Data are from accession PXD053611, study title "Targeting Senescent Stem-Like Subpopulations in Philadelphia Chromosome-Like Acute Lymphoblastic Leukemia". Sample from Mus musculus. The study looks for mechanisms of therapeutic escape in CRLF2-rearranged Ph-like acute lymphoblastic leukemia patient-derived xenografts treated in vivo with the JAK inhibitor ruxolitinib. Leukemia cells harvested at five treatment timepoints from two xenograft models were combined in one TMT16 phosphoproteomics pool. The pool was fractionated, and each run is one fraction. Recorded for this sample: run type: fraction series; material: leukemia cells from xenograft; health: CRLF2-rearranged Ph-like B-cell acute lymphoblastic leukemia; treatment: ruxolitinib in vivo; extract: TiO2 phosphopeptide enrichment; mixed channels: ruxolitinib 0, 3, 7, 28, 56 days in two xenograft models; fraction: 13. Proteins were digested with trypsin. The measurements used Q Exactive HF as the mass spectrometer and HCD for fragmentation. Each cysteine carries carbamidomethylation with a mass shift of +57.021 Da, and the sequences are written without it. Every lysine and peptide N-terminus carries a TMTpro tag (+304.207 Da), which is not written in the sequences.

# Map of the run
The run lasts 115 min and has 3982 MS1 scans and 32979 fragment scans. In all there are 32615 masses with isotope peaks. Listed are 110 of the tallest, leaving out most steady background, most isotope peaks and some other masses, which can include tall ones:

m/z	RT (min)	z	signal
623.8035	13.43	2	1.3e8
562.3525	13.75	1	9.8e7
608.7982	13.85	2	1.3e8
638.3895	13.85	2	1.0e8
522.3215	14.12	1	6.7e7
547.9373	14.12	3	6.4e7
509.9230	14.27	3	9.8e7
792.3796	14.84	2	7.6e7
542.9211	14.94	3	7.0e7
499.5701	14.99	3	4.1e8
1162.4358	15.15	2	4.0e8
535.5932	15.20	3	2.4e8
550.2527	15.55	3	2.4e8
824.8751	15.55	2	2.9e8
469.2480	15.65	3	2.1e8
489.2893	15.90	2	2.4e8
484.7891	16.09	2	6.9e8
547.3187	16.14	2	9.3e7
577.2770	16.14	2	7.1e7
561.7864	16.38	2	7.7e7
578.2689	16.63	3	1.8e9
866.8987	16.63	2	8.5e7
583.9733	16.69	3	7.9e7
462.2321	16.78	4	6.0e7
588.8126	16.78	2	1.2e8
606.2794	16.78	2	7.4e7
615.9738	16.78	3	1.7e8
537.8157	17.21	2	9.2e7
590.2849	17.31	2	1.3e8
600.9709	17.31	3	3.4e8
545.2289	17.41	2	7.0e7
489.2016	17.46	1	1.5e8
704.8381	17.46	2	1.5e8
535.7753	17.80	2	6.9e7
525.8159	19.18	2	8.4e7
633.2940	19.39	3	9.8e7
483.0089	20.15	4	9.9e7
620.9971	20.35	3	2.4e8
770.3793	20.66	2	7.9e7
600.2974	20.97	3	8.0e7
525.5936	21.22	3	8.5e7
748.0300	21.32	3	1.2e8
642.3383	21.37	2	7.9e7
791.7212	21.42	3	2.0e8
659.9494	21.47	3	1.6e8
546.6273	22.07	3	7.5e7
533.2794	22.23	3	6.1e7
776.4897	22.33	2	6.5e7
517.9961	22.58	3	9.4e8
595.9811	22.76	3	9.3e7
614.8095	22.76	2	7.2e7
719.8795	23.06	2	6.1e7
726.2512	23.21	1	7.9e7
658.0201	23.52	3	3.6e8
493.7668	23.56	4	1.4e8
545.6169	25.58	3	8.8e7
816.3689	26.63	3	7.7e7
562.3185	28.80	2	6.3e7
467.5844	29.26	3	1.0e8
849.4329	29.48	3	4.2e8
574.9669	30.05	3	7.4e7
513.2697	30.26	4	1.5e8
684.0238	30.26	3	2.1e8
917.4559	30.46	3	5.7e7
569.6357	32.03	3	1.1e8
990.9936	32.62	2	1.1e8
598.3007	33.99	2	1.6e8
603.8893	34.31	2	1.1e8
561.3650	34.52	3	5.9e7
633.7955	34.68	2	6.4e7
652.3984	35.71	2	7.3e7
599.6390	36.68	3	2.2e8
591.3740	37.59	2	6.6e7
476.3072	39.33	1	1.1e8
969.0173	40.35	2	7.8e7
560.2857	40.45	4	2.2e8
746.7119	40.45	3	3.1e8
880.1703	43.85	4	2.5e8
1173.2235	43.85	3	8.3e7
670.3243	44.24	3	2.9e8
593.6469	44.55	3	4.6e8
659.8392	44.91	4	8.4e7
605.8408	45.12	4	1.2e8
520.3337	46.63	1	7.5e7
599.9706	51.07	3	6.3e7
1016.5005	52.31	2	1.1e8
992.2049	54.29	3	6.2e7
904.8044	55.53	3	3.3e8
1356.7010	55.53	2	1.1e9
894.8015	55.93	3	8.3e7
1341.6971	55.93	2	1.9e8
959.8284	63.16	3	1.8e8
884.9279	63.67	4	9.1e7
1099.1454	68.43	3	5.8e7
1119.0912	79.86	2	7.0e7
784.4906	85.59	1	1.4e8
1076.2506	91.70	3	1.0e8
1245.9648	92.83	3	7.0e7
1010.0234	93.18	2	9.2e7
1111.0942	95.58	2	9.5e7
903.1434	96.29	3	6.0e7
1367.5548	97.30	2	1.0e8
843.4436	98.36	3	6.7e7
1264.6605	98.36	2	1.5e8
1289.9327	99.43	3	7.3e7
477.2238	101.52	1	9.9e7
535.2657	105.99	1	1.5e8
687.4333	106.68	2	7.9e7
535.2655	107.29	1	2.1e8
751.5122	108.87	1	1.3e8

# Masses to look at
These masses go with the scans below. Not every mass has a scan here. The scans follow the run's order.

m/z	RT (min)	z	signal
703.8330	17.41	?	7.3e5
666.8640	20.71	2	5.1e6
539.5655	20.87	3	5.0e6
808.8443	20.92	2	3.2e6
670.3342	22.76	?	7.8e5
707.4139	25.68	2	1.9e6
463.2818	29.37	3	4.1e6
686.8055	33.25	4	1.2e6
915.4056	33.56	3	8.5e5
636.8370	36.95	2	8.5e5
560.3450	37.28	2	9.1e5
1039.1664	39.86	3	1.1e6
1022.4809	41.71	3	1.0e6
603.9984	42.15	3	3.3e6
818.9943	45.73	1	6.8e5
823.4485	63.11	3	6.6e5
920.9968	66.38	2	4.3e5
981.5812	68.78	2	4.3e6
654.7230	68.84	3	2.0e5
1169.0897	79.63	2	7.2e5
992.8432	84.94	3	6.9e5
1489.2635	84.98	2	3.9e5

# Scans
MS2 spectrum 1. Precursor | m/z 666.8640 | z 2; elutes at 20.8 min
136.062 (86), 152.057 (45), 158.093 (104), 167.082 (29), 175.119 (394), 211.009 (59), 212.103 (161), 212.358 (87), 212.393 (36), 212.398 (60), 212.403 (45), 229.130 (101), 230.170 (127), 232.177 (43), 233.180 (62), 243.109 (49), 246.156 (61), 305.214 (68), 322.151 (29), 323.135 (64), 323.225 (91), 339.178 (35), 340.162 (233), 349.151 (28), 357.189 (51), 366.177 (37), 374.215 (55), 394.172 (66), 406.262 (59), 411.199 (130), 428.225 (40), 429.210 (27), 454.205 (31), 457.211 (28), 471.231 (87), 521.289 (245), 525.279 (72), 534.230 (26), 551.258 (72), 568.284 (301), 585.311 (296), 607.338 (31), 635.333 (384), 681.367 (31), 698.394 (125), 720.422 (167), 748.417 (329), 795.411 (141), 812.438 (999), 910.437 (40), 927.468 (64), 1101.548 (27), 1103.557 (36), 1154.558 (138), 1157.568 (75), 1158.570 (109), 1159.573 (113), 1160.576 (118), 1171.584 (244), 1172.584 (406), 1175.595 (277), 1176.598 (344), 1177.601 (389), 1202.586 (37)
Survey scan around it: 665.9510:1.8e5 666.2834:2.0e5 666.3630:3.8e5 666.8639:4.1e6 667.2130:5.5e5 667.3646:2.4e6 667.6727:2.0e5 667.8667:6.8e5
First choice: TDNLPNQAR
Posterior probability: 0.99
Explained peaks: 175.119 (y1); 246.156 (y2); 374.215 (y3); 585.311 (y5); 698.394 (y6); 812.438 (y7); 927.468 (y8); 406.262 (b1); 521.289 (b2); 635.333 (b3); 748.417 (b4); 158.093 (y1-NH3); 229.130 (y2-NH3); 357.189 (y3-NH3); 471.231 (y4-NH3); 568.284 (y5-NH3); 681.367 (y6-NH3); 795.411 (y7-NH3); 910.437 (y8-NH3); 607.338 (a3); 720.422 (a4); 212.103 (int(PN)); 243.109 (int(NQ)); 340.162 (int(PNQ)); 411.199 (int(PNQA)); 305.214 (whole tag)

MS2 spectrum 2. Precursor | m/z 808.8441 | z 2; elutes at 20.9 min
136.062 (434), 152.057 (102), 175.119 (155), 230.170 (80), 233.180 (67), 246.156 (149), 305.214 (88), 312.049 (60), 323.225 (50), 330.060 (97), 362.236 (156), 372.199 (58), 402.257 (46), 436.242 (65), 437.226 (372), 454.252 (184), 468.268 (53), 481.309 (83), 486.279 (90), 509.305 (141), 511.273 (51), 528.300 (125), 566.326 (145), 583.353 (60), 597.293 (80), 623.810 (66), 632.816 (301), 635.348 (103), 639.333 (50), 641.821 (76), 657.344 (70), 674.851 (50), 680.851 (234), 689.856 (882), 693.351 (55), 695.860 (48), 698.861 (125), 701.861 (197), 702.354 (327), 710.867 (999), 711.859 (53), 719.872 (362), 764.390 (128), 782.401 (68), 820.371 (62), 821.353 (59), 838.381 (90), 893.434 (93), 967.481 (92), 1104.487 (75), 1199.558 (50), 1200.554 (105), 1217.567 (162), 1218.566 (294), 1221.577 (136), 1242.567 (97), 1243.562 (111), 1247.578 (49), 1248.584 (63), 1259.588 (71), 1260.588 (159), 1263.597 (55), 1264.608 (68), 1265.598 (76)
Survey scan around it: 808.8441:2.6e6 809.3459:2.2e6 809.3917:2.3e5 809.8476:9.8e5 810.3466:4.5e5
First choice: GFGS[Phospho]EEGS[Phospho]RAR
Posterior probability: 0.99
Explained peaks: 175.119 (y1); 246.156 (y2); 402.257 (y3); 362.236 (b1); 509.305 (b2); 566.326 (b3); 528.300 (y5-H3PO4); 657.344 (y6-H3PO4); 635.348 (b4-H3PO4); 764.390 (b5-H3PO4); 893.434 (b6-H3PO4); 481.309 (a2); 305.214 (whole tag)

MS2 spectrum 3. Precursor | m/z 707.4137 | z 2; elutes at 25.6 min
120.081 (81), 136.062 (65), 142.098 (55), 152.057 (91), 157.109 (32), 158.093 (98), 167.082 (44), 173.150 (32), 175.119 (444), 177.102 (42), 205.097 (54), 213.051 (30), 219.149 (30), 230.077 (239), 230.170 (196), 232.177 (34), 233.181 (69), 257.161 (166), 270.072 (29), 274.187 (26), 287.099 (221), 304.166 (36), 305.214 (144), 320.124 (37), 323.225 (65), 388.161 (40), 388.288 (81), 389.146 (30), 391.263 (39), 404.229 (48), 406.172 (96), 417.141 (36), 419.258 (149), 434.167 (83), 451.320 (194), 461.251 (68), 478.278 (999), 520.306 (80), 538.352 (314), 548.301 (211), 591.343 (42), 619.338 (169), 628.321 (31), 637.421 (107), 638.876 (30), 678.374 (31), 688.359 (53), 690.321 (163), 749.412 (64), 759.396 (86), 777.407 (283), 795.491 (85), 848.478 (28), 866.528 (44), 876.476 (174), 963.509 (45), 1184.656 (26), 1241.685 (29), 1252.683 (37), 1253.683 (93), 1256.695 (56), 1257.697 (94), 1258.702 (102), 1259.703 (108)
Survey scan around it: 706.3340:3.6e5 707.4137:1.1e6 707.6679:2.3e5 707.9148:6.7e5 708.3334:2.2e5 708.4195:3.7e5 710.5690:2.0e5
First choice: NEASAVSK
Posterior probability: 0.99
Explained peaks: 451.320 (y1); 538.352 (y2); 637.421 (y3); 795.491 (y5); 866.528 (y6); 419.258 (b1); 548.301 (b2); 619.338 (b3); 777.407 (b5); 876.476 (b6); 963.509 (b7); 688.359 (b4-H2O); 759.396 (b5-H2O); 391.263 (a1); 520.306 (a2); 591.343 (a3); 749.412 (a5); 848.478 (a6); 305.214 (whole tag)

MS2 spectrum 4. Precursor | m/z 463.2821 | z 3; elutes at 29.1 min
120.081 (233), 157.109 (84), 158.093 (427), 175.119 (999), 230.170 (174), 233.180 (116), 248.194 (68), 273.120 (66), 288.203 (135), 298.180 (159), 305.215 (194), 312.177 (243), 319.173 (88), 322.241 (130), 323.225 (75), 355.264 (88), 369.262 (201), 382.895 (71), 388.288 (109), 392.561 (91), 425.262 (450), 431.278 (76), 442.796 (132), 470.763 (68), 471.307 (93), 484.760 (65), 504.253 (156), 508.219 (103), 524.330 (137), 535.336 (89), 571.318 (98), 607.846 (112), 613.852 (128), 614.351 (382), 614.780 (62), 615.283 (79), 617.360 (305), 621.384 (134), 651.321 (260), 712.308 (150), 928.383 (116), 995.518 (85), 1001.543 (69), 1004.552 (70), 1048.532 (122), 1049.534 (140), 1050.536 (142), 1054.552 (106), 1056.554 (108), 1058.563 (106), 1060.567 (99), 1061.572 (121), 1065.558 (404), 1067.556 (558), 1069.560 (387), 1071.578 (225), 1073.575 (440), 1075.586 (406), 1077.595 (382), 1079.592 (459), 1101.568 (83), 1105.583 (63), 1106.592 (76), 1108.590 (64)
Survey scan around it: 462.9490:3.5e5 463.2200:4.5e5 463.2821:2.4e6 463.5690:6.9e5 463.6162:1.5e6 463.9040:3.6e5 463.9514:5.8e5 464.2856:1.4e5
First choice: KFGQGSR
Posterior probability: 0.98
Explained peaks: 175.119 (y1); 319.173 (y3); 504.253 (y5); 651.321 (y6); 369.262 (b1++); 442.796 (b2++); 471.307 (b3++); 535.336 (b4++); 157.109 (y1-H2O); 158.093 (y1-NH3); 273.120 (int(QGS)); 120.081 (imm(F)); 305.215 (whole tag)

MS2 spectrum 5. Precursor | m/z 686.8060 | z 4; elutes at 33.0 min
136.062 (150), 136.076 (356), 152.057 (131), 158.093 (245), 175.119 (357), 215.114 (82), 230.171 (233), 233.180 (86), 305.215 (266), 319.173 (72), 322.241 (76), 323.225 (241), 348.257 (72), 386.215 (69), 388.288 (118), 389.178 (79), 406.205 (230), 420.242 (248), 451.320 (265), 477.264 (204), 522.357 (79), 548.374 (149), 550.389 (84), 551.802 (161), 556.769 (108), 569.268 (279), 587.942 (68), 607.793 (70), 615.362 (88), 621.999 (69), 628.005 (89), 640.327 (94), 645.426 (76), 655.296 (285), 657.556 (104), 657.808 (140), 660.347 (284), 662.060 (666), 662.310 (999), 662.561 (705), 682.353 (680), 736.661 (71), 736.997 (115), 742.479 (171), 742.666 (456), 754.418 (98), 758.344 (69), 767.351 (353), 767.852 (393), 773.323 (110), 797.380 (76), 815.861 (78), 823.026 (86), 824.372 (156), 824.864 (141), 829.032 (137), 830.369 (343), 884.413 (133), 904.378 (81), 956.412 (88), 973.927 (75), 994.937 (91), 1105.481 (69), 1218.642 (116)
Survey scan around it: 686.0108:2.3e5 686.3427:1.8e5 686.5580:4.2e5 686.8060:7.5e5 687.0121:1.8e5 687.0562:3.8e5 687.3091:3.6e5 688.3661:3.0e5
First choice: DGYGGSRDSYS[Phospho]SSRSDLYSSGR via the M+1 peak
Posterior probability: 0.45
Not ruled out: DGYGGSRDS[Phospho]YSSSRSDLYSSGR via the M+1 peak, probability 0.40; DGYGGSRDSYSSS[Phospho]RSDLYSSGR via the M+1 peak, probability 0.05; DGYGGSRDSYSS[Phospho]SRSDLYSSGR via the M+1 peak, probability 0.05
Localization is not certain.
Explained peaks (best match): 175.119 (y1); 319.173 (y3); 406.205 (y4); 569.268 (y5); 682.353 (y6); 797.380 (y7); 884.413 (y8); 607.793 (y11++); 420.242 (b1); 477.264 (b2); 640.327 (b3); 556.769 (b8++); 158.093 (y1-NH3); 215.114 (y2-NH3); 389.178 (y4-NH3); 767.351 (y14-H3PO4++); 824.864 (y15-H3PO4++); 662.060 (parent-H3PO4++++); 136.076 (imm(Y)); 305.215 (whole tag); 662.310 (parent-H3PO4++++ 13C); 662.561 (parent-H3PO4++++ 13C2); 767.852 (y14-H3PO4++ 13C)

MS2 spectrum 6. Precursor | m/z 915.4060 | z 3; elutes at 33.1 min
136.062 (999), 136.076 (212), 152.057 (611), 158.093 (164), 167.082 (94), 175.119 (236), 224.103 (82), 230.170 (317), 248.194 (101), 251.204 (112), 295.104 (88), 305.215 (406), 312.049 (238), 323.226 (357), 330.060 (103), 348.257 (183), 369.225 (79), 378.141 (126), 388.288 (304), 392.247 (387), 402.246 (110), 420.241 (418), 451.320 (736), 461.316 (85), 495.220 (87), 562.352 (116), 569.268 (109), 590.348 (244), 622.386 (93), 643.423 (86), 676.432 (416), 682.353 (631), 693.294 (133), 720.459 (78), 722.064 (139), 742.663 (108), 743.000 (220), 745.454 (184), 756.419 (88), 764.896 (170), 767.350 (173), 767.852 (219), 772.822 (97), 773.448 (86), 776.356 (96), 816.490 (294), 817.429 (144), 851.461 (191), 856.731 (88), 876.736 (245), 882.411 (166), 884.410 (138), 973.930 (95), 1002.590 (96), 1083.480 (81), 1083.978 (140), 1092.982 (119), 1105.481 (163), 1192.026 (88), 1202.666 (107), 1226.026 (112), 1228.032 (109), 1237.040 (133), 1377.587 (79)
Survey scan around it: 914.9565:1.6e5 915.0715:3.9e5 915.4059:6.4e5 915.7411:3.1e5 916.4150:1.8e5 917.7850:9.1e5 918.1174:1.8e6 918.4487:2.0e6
First choice: DGY[Phospho]GGSRDSYSSSRSDLYSSGR via the M+1 peak
Posterior probability: 0.25
Not ruled out: DGYGGSRDSYSSS[Phospho]RSDLYSSGR via the M+1 peak, probability 0.15; DGYGGS[Phospho]RDSYSSSRSDLYSSGR via the M+1 peak, probability 0.15; DGYGGSRDSYSS[Phospho]SRSDLYSSGR via the M+1 peak, probability 0.15
Localization is not certain.
Explained peaks (best match): 175.119 (y1); 569.268 (y5); 682.353 (y6); 884.410 (y8); 776.356 (y14++); 420.241 (b1); 158.093 (y1-NH3); 767.350 (y14-H2O++); 392.247 (a1); 882.411 (parent-H3PO4+++); 136.076 (imm(Y)); 305.215 (whole tag); 767.852 (y14-H2O++ 13C)

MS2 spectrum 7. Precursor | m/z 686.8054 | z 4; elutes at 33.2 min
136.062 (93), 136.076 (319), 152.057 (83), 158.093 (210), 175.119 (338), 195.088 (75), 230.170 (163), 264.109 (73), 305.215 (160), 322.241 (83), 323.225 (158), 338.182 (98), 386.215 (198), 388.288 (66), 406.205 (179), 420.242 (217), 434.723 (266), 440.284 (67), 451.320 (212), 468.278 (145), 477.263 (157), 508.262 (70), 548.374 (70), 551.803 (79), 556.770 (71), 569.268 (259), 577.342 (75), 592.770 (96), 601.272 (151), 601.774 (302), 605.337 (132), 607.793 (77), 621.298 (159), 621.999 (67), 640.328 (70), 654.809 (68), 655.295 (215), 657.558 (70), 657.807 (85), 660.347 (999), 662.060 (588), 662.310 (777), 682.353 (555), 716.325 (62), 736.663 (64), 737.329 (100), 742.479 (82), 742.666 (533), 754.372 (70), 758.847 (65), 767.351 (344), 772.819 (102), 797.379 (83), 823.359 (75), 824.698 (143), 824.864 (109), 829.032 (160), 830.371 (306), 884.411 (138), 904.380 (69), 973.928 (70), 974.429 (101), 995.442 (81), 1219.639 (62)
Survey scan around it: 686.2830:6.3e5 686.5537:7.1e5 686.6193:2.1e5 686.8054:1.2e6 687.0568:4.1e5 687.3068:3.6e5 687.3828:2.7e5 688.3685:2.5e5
First choice: DGYGGSRDSYS[Phospho]SSRSDLYSSGR via the M+1 peak
Posterior probability: 0.65
Not ruled out: DGYGGSRDS[Phospho]YSSSRSDLYSSGR via the M+1 peak, probability 0.25
Localization is not certain.
Explained peaks (best match): 175.119 (y1); 406.205 (y4); 569.268 (y5); 682.353 (y6); 797.379 (y7); 884.411 (y8); 607.793 (y11++); 772.819 (y13++); 420.242 (b1); 477.263 (b2); 640.328 (b3); 754.372 (b5); 556.770 (b8++); 158.093 (y1-NH3); 767.351 (y14-H3PO4++); 824.864 (y15-H3PO4++); 716.325 (b11-H3PO4++); 662.060 (parent-H3PO4++++); 136.076 (imm(Y)); 305.215 (whole tag); 662.310 (parent-H3PO4++++ 13C)

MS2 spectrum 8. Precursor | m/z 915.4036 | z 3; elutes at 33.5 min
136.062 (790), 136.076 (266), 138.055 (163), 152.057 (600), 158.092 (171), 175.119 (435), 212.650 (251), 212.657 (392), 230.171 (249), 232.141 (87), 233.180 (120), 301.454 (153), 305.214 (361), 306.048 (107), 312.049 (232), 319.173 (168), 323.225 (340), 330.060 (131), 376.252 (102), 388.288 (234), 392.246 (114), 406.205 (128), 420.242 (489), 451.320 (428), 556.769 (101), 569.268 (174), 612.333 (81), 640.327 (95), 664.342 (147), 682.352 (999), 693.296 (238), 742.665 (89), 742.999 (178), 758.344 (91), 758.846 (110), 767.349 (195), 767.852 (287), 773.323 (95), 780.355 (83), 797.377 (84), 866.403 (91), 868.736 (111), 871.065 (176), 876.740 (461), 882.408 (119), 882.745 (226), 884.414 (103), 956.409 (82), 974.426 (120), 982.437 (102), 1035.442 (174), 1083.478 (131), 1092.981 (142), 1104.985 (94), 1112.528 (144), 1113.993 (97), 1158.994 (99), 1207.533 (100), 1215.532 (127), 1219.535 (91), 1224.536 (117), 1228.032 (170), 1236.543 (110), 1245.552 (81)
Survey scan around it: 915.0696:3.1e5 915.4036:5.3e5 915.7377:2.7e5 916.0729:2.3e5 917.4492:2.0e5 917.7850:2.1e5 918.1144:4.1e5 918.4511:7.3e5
First choice: DGYGGSRDS[Phospho]YSSSRSDLYSSGR via the M+1 peak
Posterior probability: 0.25
Not ruled out: DGYGGSRDSYSS[Phospho]SRSDLYSSGR via the M+1 peak, probability 0.20; DGYGGSRDSYSSS[Phospho]RSDLYSSGR via the M+1 peak, probability 0.20; DGYGGSRDSYS[Phospho]SSRSDLYSSGR via the M+1 peak, probability 0.20
Localization is not certain.
Explained peaks (best match): 175.119 (y1); 232.141 (y2); 319.173 (y3); 406.205 (y4); 569.268 (y5); 682.352 (y6); 797.377 (y7); 884.414 (y8); 420.242 (b1); 640.327 (b3); 1112.528 (b8); 556.769 (b8++); 158.092 (y1-NH3); 664.342 (y6-H2O); 780.355 (y7-NH3); 866.403 (y8-H2O); 767.349 (y14-H3PO4++); 982.437 (b16-H3PO4++); 392.246 (a1); 612.333 (a3); 882.408 (parent-H3PO4+++); 136.076 (imm(Y)); 305.214 (whole tag); 767.852 (y14-H3PO4++ 13C); 882.745 (parent-H3PO4+++ 13C)

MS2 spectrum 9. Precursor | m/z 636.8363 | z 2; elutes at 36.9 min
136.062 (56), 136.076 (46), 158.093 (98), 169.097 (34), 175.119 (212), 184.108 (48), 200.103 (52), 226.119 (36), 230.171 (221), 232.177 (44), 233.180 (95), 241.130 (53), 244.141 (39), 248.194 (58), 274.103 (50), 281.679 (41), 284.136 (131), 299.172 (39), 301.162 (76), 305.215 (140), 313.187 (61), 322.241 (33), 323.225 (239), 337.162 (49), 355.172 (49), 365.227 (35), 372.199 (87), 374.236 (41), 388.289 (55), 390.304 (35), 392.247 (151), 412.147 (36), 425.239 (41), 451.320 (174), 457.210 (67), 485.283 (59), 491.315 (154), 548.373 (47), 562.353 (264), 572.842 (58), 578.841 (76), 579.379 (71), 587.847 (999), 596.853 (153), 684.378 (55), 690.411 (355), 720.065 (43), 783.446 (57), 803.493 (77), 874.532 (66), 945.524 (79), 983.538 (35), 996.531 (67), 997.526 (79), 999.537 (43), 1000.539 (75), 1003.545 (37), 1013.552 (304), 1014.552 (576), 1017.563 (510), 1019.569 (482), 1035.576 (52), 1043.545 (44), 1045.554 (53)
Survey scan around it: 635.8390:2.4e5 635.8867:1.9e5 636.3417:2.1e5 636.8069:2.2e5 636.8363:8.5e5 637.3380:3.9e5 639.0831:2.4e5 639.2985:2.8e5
First choice: SVAQLAGS[Phospho]R
Posterior probability: 0.99
Explained peaks: 175.119 (y1); 392.247 (b1); 491.315 (b2); 562.353 (b3); 690.411 (b4); 803.493 (b5); 874.532 (b6); 158.093 (y1-NH3); 244.141 (y2-H3PO4); 301.162 (y3-H3PO4); 372.199 (y4-H3PO4); 485.283 (y5-H3PO4); 684.378 (y7-H3PO4); 783.446 (y8-H3PO4); 587.847 (parent-H3PO4++); 299.172 (int(VAQ)); 313.187 (int(AQL)); 305.215 (whole tag)

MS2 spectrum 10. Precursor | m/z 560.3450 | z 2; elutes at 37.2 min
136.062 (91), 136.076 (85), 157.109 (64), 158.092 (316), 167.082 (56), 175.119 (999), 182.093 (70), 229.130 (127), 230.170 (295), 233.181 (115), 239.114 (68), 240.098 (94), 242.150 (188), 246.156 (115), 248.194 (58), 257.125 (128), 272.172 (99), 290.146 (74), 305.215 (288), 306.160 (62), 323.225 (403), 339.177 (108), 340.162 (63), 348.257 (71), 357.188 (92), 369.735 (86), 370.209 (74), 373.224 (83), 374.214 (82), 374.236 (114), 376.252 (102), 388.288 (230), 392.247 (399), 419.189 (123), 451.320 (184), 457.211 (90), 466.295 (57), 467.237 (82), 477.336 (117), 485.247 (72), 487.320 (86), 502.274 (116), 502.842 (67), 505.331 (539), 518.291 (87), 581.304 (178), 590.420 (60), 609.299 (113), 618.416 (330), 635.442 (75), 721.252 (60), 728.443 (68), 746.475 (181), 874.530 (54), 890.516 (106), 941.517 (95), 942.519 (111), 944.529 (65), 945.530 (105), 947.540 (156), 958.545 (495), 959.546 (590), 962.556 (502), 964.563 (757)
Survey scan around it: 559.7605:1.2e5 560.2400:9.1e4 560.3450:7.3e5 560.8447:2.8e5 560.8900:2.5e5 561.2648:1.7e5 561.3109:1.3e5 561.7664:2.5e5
First choice: SILQQAR
Posterior probability: 0.99
Explained peaks: 175.119 (y1); 246.156 (y2); 374.214 (y3); 502.274 (y4); 728.443 (y6); 392.247 (b1); 505.331 (b2); 618.416 (b3); 746.475 (b4); 874.530 (b5); 157.109 (y1-H2O); 158.092 (y1-NH3); 229.130 (y2-NH3); 357.188 (y3-NH3); 485.247 (y4-NH3); 487.320 (b2-H2O); 477.336 (a2); 590.420 (a3); 370.209 (int(LQQ)); 305.215 (whole tag)

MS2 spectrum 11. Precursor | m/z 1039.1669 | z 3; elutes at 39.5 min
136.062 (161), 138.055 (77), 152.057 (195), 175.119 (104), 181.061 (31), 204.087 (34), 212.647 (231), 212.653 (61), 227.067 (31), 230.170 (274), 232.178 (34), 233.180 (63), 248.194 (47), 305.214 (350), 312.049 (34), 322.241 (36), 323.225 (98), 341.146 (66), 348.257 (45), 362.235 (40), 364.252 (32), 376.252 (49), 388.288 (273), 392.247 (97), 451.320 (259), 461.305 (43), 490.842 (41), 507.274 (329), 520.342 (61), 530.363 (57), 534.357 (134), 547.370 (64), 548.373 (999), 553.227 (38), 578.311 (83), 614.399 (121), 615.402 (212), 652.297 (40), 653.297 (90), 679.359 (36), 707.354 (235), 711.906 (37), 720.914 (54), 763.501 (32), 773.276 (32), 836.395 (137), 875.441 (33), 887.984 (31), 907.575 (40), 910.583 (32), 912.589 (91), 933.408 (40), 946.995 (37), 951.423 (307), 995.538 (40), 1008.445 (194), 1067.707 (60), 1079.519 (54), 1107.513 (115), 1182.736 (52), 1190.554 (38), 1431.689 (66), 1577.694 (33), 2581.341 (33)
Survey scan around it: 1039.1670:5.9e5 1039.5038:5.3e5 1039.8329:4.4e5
First choice: SDAEEDGVTGS[Phospho]QDEEDSKPK
Posterior probability: 0.55
Not ruled out: SDAEEDGVT[Phospho]GSQDEEDSKPK, probability 0.45
Localization is not certain.
Explained peaks (best match): 451.320 (y1); 548.373 (y2); 490.842 (y3++); 1067.707 (y4); 534.357 (y4++); 1182.736 (y5); 720.914 (y7++); 392.247 (b1); 507.274 (b2); 578.311 (b3); 707.354 (b4); 836.395 (b5); 951.423 (b6); 1008.445 (b7); 1107.513 (b8); 530.363 (y2-H2O); 711.906 (y7-H2O++); 933.408 (b6-H2O); 1190.554 (b9-H2O); 1577.694 (b13-H3PO4); 364.252 (a1); 679.359 (a4); 1079.519 (a8); 520.342 (int(SK)); 305.214 (whole tag)

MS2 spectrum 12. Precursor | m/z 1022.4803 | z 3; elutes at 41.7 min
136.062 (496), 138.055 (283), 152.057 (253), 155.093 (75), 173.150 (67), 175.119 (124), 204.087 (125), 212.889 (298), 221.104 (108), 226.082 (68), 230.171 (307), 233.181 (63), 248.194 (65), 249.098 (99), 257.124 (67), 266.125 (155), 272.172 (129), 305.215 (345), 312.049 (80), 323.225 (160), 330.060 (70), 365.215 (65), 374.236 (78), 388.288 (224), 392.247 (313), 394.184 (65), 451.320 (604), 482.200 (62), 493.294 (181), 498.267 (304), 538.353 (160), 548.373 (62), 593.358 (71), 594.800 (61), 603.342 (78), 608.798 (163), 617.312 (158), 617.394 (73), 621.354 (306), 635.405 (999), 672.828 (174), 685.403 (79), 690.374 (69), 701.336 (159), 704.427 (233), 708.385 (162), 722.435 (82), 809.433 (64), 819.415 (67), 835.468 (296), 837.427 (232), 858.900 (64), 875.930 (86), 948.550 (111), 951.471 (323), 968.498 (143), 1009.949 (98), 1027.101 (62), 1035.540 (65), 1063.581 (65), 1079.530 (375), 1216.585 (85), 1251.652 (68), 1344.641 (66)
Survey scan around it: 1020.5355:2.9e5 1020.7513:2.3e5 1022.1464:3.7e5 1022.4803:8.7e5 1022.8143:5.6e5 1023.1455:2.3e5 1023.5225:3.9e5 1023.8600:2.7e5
First choice: STQSENQHQGAQDTSDLMS[Phospho]PSK via the M+1 peak
Posterior probability: 0.99
Explained peaks: 451.320 (y1); 538.353 (y2); 635.405 (y3); 392.247 (b1); 493.294 (b2); 621.354 (b3); 708.385 (b4); 837.427 (b5); 951.471 (b6); 1079.530 (b7); 1216.585 (b8); 608.798 (b8++); 1344.641 (b9); 672.828 (b9++); 701.336 (b10++); 1009.949 (b16++); 617.394 (y3-H2O); 704.427 (y4-H3PO4); 835.468 (y5-H3PO4); 948.550 (y6-H3PO4); 1063.581 (y7-H3PO4); 1251.652 (y9-H3PO4); 875.930 (y14-H3PO4++); 603.342 (b3-H2O); 690.374 (b4-H2O); 819.415 (b5-H2O); 593.358 (a3); 809.433 (a5); 257.124 (int(QGA)); 266.125 (int(QH)); 394.184 (int(QHQ)); 305.215 (whole tag)

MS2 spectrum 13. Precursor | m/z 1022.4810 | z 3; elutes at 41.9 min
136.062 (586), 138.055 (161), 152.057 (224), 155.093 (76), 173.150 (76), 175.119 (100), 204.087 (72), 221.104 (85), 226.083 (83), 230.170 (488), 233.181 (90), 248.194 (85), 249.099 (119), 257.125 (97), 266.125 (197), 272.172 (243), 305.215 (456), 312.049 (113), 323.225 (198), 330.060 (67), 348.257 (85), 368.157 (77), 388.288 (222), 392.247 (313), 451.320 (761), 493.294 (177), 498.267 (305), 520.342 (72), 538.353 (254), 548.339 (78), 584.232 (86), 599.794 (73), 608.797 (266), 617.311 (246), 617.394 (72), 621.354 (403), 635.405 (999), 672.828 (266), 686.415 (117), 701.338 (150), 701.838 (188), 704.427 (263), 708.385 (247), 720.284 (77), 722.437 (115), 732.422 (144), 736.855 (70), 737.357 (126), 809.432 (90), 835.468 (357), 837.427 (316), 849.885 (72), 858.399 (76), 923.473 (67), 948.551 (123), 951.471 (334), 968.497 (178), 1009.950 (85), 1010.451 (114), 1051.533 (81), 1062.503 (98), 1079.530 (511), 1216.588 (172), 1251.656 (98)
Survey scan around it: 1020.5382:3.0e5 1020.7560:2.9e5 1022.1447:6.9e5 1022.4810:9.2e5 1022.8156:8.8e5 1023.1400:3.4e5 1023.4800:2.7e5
First choice: STQSENQHQGAQDTSDLMS[Phospho]PSK via the M+1 peak
Posterior probability: 0.99
Explained peaks: 451.320 (y1); 538.353 (y2); 635.405 (y3); 392.247 (b1); 493.294 (b2); 621.354 (b3); 708.385 (b4); 837.427 (b5); 951.471 (b6); 1079.530 (b7); 1216.588 (b8); 608.797 (b8++); 672.828 (b9++); 701.338 (b10++); 736.855 (b11++); 858.399 (b13++); 1009.950 (b16++); 520.342 (y2-H2O); 617.394 (y3-H2O); 704.427 (y4-H3PO4); 835.468 (y5-H3PO4); 948.551 (y6-H3PO4); 1251.656 (y9-H3PO4); 1062.503 (b7-NH3); 599.794 (b8-H2O++); 849.885 (b13-NH3++); 809.432 (a5); 923.473 (a6); 1051.533 (a7); 257.125 (int(QGA)); 266.125 (int(QH)); 305.215 (whole tag); 701.838 (b10++ 13C); 737.357 (b11++ 13C); 1010.451 (b16++ 13C)

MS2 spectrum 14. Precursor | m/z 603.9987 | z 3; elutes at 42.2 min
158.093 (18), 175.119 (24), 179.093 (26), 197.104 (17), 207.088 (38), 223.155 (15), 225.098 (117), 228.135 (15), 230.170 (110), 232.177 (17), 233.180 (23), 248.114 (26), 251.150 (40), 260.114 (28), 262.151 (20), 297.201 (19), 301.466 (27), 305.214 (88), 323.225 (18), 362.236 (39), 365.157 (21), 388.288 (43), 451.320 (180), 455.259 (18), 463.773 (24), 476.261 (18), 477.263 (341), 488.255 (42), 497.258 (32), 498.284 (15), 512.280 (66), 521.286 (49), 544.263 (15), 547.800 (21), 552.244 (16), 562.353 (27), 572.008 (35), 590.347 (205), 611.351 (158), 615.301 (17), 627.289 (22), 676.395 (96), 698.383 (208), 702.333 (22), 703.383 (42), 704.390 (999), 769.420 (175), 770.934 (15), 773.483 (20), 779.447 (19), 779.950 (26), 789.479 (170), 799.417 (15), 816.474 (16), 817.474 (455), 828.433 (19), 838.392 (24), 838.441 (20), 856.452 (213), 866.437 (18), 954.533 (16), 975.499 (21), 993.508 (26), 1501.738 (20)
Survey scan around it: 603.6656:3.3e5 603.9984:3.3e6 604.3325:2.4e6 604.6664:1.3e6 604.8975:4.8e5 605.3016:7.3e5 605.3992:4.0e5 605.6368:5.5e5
First choice: GDLNIHSASCK
Posterior probability: 0.99
Explained peaks: 451.320 (y1); 611.351 (y2); 698.383 (y3); 769.420 (y4); 856.452 (y5); 993.508 (y6); 497.258 (y6++); 362.236 (b1); 477.263 (b2); 590.347 (b3); 704.390 (b4); 817.474 (b5); 954.533 (b6); 521.286 (b7++); 838.441 (y5-H2O); 975.499 (y6-H2O); 488.255 (y6-H2O++); 512.280 (b7-H2O++); 547.800 (b8-H2O++); 562.353 (a3); 676.395 (a4); 789.479 (a5); 197.104 (int(HS-CO)); 207.088 (int(HS-H2O)); 223.155 (int(IH-CO)); 225.098 (int(HS)); 228.135 (int(LN)); 251.150 (int(IH)); 305.214 (whole tag)

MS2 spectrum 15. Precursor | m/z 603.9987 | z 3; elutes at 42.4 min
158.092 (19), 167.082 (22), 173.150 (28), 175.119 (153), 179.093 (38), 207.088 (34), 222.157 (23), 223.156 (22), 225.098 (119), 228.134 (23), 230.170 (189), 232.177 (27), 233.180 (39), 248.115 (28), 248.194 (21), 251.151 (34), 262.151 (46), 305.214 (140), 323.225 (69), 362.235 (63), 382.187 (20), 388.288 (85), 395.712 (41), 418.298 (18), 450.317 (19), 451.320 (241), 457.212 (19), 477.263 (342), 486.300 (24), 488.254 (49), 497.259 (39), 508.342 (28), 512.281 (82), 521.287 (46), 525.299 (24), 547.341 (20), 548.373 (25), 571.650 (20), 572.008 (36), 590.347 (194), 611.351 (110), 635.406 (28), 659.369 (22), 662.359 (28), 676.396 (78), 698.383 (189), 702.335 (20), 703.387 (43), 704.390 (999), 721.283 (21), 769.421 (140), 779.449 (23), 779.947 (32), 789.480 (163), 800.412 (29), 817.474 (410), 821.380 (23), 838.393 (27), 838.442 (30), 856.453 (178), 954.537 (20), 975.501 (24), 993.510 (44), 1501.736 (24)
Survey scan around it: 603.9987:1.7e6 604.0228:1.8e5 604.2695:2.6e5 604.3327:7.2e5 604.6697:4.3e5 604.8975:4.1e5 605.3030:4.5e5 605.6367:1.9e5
The same precursor as scan 14 and at about the same time. Recurring here: scan 14's b7++, y1, y2, y3, y4, y5, y6 and y6++.
First choice: GDLNIHSASCK
Posterior probability: 0.99
Explained peaks: 451.320 (y1); 611.351 (y2); 698.383 (y3); 769.421 (y4); 856.453 (y5); 993.510 (y6); 497.259 (y6++); 362.235 (b1); 477.263 (b2); 590.347 (b3); 704.390 (b4); 817.474 (b5); 954.537 (b6); 521.287 (b7++); 838.442 (y5-H2O); 975.501 (y6-H2O); 488.254 (y6-H2O++); 512.281 (b7-H2O++); 676.396 (a4); 789.480 (a5); 207.088 (int(HS-H2O)); 223.156 (int(IH-CO)); 225.098 (int(HS)); 228.134 (int(LN)); 251.151 (int(IH)); 305.214 (whole tag)

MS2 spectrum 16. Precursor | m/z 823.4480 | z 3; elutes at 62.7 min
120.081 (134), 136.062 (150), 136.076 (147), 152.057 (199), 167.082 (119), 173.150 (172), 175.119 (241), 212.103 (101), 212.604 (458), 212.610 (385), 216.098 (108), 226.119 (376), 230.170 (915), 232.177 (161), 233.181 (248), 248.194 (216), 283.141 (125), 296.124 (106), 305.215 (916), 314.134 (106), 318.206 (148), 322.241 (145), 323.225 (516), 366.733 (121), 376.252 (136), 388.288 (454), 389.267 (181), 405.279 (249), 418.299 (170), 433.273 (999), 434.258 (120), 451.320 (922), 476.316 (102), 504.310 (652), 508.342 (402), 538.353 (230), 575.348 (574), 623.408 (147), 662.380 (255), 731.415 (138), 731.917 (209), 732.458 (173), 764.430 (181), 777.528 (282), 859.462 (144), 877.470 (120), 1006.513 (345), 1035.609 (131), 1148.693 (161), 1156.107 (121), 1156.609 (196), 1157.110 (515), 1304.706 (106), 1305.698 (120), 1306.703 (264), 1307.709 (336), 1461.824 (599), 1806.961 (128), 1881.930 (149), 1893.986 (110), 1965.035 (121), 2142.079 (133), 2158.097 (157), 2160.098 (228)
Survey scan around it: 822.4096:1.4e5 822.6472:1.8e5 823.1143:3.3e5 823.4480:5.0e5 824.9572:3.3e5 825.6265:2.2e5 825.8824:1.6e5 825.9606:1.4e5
First choice: QAASSQEPSELEELRGK via the M+1 peak
Posterior probability: 0.90
Explained peaks: 451.320 (y1); 508.342 (y2); 777.528 (y4); 389.267 (y4++); 1035.609 (y6); 1148.693 (y7); 1461.824 (y10); 731.415 (y10++); 433.273 (b1); 504.310 (b2); 575.348 (b3); 662.380 (b4); 877.470 (b6); 1006.513 (b7); 859.462 (b6-H2O); 405.279 (a1); 476.316 (a2); 296.124 (int(EPS-H2O)); 314.134 (int(EPS)); 305.215 (whole tag); 731.917 (y10++ 13C)

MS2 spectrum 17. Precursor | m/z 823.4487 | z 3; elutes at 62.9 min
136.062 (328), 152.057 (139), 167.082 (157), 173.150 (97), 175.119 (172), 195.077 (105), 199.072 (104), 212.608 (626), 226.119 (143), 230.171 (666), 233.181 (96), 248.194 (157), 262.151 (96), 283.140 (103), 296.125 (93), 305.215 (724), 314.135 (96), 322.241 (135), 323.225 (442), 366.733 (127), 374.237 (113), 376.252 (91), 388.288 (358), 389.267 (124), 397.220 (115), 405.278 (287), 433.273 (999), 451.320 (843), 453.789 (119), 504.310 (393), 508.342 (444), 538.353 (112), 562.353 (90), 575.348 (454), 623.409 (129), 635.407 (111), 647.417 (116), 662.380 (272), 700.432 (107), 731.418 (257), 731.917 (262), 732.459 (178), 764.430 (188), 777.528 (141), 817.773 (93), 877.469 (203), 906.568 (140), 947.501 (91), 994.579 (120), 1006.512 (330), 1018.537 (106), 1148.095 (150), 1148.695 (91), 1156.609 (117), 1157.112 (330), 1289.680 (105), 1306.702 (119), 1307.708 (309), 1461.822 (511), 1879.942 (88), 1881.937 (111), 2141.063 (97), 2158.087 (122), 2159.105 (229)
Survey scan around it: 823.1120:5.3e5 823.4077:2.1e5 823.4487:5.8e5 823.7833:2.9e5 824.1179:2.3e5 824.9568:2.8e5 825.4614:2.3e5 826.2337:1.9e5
First choice: QAASSQEPSELEELRGK via the M+1 peak
Posterior probability: 0.99
Explained peaks: 451.320 (y1); 508.342 (y2); 777.528 (y4); 389.267 (y4++); 906.568 (y5); 453.789 (y5++); 1148.695 (y7); 1461.822 (y10); 731.418 (y10++); 433.273 (b1); 504.310 (b2); 575.348 (b3); 662.380 (b4); 877.469 (b6); 1006.512 (b7); 647.417 (y3-NH3); 405.278 (a1); 296.125 (int(EPS-H2O)); 314.135 (int(EPS)); 305.215 (whole tag); 731.917 (y10++ 13C)

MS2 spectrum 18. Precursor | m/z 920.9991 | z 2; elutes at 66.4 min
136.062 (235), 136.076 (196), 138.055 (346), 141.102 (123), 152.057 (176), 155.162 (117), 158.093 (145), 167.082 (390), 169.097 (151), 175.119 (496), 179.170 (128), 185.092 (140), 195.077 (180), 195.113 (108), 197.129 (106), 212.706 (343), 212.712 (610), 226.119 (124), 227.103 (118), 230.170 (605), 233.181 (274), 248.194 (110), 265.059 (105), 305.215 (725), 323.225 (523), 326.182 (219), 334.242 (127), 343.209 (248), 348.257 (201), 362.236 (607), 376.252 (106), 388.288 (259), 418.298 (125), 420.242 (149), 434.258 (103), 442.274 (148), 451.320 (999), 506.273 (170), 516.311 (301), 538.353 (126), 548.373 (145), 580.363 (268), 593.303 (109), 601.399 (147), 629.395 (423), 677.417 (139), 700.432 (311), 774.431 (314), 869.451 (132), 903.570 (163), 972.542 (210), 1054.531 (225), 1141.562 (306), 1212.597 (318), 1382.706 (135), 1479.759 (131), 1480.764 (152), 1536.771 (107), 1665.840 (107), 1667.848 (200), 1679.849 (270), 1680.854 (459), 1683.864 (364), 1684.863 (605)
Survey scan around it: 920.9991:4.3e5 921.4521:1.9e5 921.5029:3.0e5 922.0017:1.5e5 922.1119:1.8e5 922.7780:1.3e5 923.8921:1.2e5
First choice: GPGLASGQLYSYPAR
Posterior probability: 0.99
Explained peaks: 175.119 (y1); 343.209 (y3); 506.273 (y4); 593.303 (y5); 869.451 (y7); 1054.531 (y9); 1141.562 (y10); 1212.597 (y11); 1382.706 (y13); 1479.759 (y14); 362.236 (b1); 516.311 (b3); 629.395 (b4); 700.432 (b5); 972.542 (b8); 158.093 (y1-NH3); 326.182 (y3-NH3); 1480.764 (b12-H2O); 334.242 (a1); 601.399 (a4); 136.076 (imm(Y)); 305.215 (whole tag)

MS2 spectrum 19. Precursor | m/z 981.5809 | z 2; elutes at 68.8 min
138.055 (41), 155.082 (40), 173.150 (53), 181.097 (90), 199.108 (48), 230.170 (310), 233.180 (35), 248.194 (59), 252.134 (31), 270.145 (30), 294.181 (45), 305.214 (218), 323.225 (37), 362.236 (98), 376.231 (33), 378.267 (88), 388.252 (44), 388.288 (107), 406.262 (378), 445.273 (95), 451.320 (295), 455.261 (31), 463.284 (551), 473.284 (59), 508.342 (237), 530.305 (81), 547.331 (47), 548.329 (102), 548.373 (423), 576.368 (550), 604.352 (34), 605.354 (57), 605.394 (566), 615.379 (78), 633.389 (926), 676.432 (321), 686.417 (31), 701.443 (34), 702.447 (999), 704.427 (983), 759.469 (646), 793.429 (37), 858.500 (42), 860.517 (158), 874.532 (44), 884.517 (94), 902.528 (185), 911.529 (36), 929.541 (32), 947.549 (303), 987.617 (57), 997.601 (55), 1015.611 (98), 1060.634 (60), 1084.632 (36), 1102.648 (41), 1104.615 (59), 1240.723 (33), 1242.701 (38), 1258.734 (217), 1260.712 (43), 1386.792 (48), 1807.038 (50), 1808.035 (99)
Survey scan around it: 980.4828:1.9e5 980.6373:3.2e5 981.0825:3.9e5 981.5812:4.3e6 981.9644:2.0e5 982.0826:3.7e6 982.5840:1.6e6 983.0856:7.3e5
First choice: TGIGAPTISTGPPGK
Posterior probability: 0.99
Explained peaks: 451.320 (y1); 508.342 (y2); 605.394 (y3); 702.447 (y4); 759.469 (y5); 860.517 (y6); 947.549 (y7); 1060.634 (y8); 1258.734 (y10); 1386.792 (y12); 406.262 (b1); 463.284 (b2); 576.368 (b3); 633.389 (b4); 704.427 (b5); 902.528 (b7); 1015.611 (b8); 1102.648 (b9); 1260.712 (b11); 929.541 (y7-H2O); 1240.723 (y10-H2O); 445.273 (b2-H2O); 615.379 (b4-H2O); 686.417 (b5-H2O); 884.517 (b7-H2O); 997.601 (b8-H2O); 1084.632 (b9-H2O); 1242.701 (b11-H2O); 378.267 (a1); 548.373 (a3); 676.432 (a5); 874.532 (a7); 987.617 (a8); 155.082 (int(GP)); 181.097 (int(PT-H2O)); 199.108 (int(PT)); 252.134 (int(GPP)); 270.145 (int(APT)); 305.214 (whole tag)

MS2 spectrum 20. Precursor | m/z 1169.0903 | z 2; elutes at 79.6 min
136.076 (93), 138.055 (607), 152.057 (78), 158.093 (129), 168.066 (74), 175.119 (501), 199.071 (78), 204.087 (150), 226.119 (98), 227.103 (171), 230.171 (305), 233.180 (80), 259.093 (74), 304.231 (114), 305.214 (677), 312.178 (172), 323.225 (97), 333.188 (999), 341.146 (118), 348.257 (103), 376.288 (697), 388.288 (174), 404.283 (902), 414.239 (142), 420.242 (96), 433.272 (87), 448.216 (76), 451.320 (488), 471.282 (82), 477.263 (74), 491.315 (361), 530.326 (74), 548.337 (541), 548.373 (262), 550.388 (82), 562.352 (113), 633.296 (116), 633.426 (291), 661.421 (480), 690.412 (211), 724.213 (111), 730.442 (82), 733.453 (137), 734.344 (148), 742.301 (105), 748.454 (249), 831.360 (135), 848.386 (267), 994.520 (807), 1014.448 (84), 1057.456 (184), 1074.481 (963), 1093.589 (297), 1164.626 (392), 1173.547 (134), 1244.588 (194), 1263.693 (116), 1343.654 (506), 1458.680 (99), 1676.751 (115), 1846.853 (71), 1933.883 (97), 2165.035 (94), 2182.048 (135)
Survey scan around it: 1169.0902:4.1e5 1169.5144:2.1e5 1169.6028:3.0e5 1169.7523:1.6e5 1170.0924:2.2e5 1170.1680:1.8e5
First choice: VSGISMDVAVPENTGQDSAR
Posterior probability: 0.99
Explained peaks: 175.119 (y1); 333.188 (y3); 448.216 (y4); 633.296 (y6); 734.344 (y7); 848.386 (y8); 1074.481 (y10); 1173.547 (y11); 1244.588 (y12); 1343.654 (y13); 1458.680 (y14); 1676.751 (y16); 1846.853 (y18); 1933.883 (y19); 404.283 (b1); 491.315 (b2); 548.337 (b3); 661.421 (b4); 748.454 (b5); 994.520 (b7); 1093.589 (b8); 1164.626 (b9); 1263.693 (b10); 158.093 (y1-NH3); 831.360 (y8-NH3); 1057.456 (y10-NH3); 530.326 (b3-H2O); 730.442 (b5-H2O); 376.288 (a1); 633.426 (a4); 227.103 (int(PE)); 341.146 (int(PEN)); 305.214 (whole tag)

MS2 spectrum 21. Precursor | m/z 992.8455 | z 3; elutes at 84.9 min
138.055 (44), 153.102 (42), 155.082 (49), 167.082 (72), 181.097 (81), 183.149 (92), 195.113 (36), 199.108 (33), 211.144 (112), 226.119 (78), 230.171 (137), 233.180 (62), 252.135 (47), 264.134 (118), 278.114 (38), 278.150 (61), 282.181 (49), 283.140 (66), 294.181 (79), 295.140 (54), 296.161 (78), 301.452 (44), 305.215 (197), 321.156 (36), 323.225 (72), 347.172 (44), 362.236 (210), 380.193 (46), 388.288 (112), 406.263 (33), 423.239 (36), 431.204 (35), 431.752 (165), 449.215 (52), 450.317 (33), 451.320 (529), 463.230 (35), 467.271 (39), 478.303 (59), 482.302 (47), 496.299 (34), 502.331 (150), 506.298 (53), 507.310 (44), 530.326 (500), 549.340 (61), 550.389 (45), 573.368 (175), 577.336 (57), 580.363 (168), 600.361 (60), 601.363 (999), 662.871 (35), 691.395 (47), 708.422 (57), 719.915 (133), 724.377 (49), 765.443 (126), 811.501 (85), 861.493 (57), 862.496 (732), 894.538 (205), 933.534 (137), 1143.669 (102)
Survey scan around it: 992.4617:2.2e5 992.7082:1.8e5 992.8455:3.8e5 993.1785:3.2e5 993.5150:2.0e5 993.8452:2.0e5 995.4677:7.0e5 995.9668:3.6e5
First choice: GPAAPLT[Phospho]PGPQS[Phospho]PPTPLAPGQEK
Posterior probability: 0.95
Explained peaks: 451.320 (y1); 580.363 (y2); 708.422 (y3); 765.443 (y4); 862.496 (y5); 431.752 (y5++); 933.534 (y6); 467.271 (y6++); 1143.669 (y8); 719.915 (y11++); 362.236 (b1); 530.326 (b3); 601.363 (b4); 811.501 (b6); 691.395 (y3-NH3); 423.239 (y5-NH3++); 662.871 (y10-NH3++); 894.538 (b7-H3PO4); 502.331 (a3); 573.368 (a4); 155.082 (int(PG)); 181.097 (int(PT-H2O)); 183.149 (int(PL-CO)); 195.113 (int(PP)); 199.108 (int(PT)); 211.144 (int(PL)); 226.119 (int(PQ)); 252.135 (int(PGP)); 278.150 (int(PPT-H2O)); 282.181 (int(APL)); 283.140 (int(GPQ)); 296.161 (int(PPT)); 380.193 (int(PGPQ)); 506.298 (int(PPTPL)); 577.336 (int(PPTPLA)); 305.215 (whole tag)

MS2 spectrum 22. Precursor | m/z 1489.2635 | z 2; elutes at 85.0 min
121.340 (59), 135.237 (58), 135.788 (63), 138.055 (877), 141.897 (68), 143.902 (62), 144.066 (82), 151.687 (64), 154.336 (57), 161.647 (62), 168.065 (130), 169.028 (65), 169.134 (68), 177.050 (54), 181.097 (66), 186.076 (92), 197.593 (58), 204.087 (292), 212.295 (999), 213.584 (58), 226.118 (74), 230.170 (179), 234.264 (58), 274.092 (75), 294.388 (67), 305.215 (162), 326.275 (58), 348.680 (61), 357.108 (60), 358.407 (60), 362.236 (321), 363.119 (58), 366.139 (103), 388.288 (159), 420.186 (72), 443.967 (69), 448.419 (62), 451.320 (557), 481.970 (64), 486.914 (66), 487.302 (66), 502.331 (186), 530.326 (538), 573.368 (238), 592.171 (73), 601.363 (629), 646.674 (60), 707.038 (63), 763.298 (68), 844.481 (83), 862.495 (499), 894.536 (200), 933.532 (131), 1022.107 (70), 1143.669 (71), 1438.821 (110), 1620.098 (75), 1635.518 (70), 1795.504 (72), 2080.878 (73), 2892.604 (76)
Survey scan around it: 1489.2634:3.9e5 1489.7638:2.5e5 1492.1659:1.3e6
First choice: GPAAPLT[Phospho]PGPQS[Phospho]PPTPLAPGQEK via the M+1 peak
Posterior probability: 0.85
Explained peaks: 451.320 (y1); 862.495 (y5); 933.532 (y6); 1143.669 (y8); 1438.821 (y11); 362.236 (b1); 530.326 (b3); 601.363 (b4); 844.481 (y5-H2O); 894.536 (b7-H3PO4); 502.331 (a3); 573.368 (a4); 226.118 (int(APG)); 305.215 (whole tag)

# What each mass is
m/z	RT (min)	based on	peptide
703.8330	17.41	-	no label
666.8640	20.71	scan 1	TDNLPNQAR
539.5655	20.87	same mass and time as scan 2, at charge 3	GFGS[Phospho]EEGS[Phospho]RAR
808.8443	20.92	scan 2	GFGS[Phospho]EEGS[Phospho]RAR
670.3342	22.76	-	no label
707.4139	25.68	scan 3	NEASAVSK
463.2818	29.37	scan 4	KFGQGSR
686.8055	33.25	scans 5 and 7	DGYGGSRDSYS[Phospho]SSRSDLYSSGR via the M+1 peak (site uncertain)
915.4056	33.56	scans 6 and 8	DGYGGSRDS[Phospho]YSSSRSDLYSSGR via the M+1 peak (site uncertain)
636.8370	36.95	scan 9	SVAQLAGS[Phospho]R
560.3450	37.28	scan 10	SILQQAR
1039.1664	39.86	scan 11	SDAEEDGVTGS[Phospho]QDEEDSKPK (site uncertain)
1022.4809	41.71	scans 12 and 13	STQSENQHQGAQDTSDLMS[Phospho]PSK via the M+1 peak
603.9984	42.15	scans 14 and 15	GDLNIHSASCK
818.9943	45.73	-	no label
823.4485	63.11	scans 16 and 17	QAASSQEPSELEELRGK via the M+1 peak
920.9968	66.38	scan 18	GPGLASGQLYSYPAR
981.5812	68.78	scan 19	TGIGAPTISTGPPGK
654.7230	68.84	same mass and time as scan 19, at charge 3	TGIGAPTISTGPPGK
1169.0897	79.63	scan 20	VSGISMDVAVPENTGQDSAR
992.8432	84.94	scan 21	GPAAPLT[Phospho]PGPQS[Phospho]PPTPLAPGQEK
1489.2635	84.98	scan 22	GPAAPLT[Phospho]PGPQS[Phospho]PPTPLAPGQEK via the M+1 peak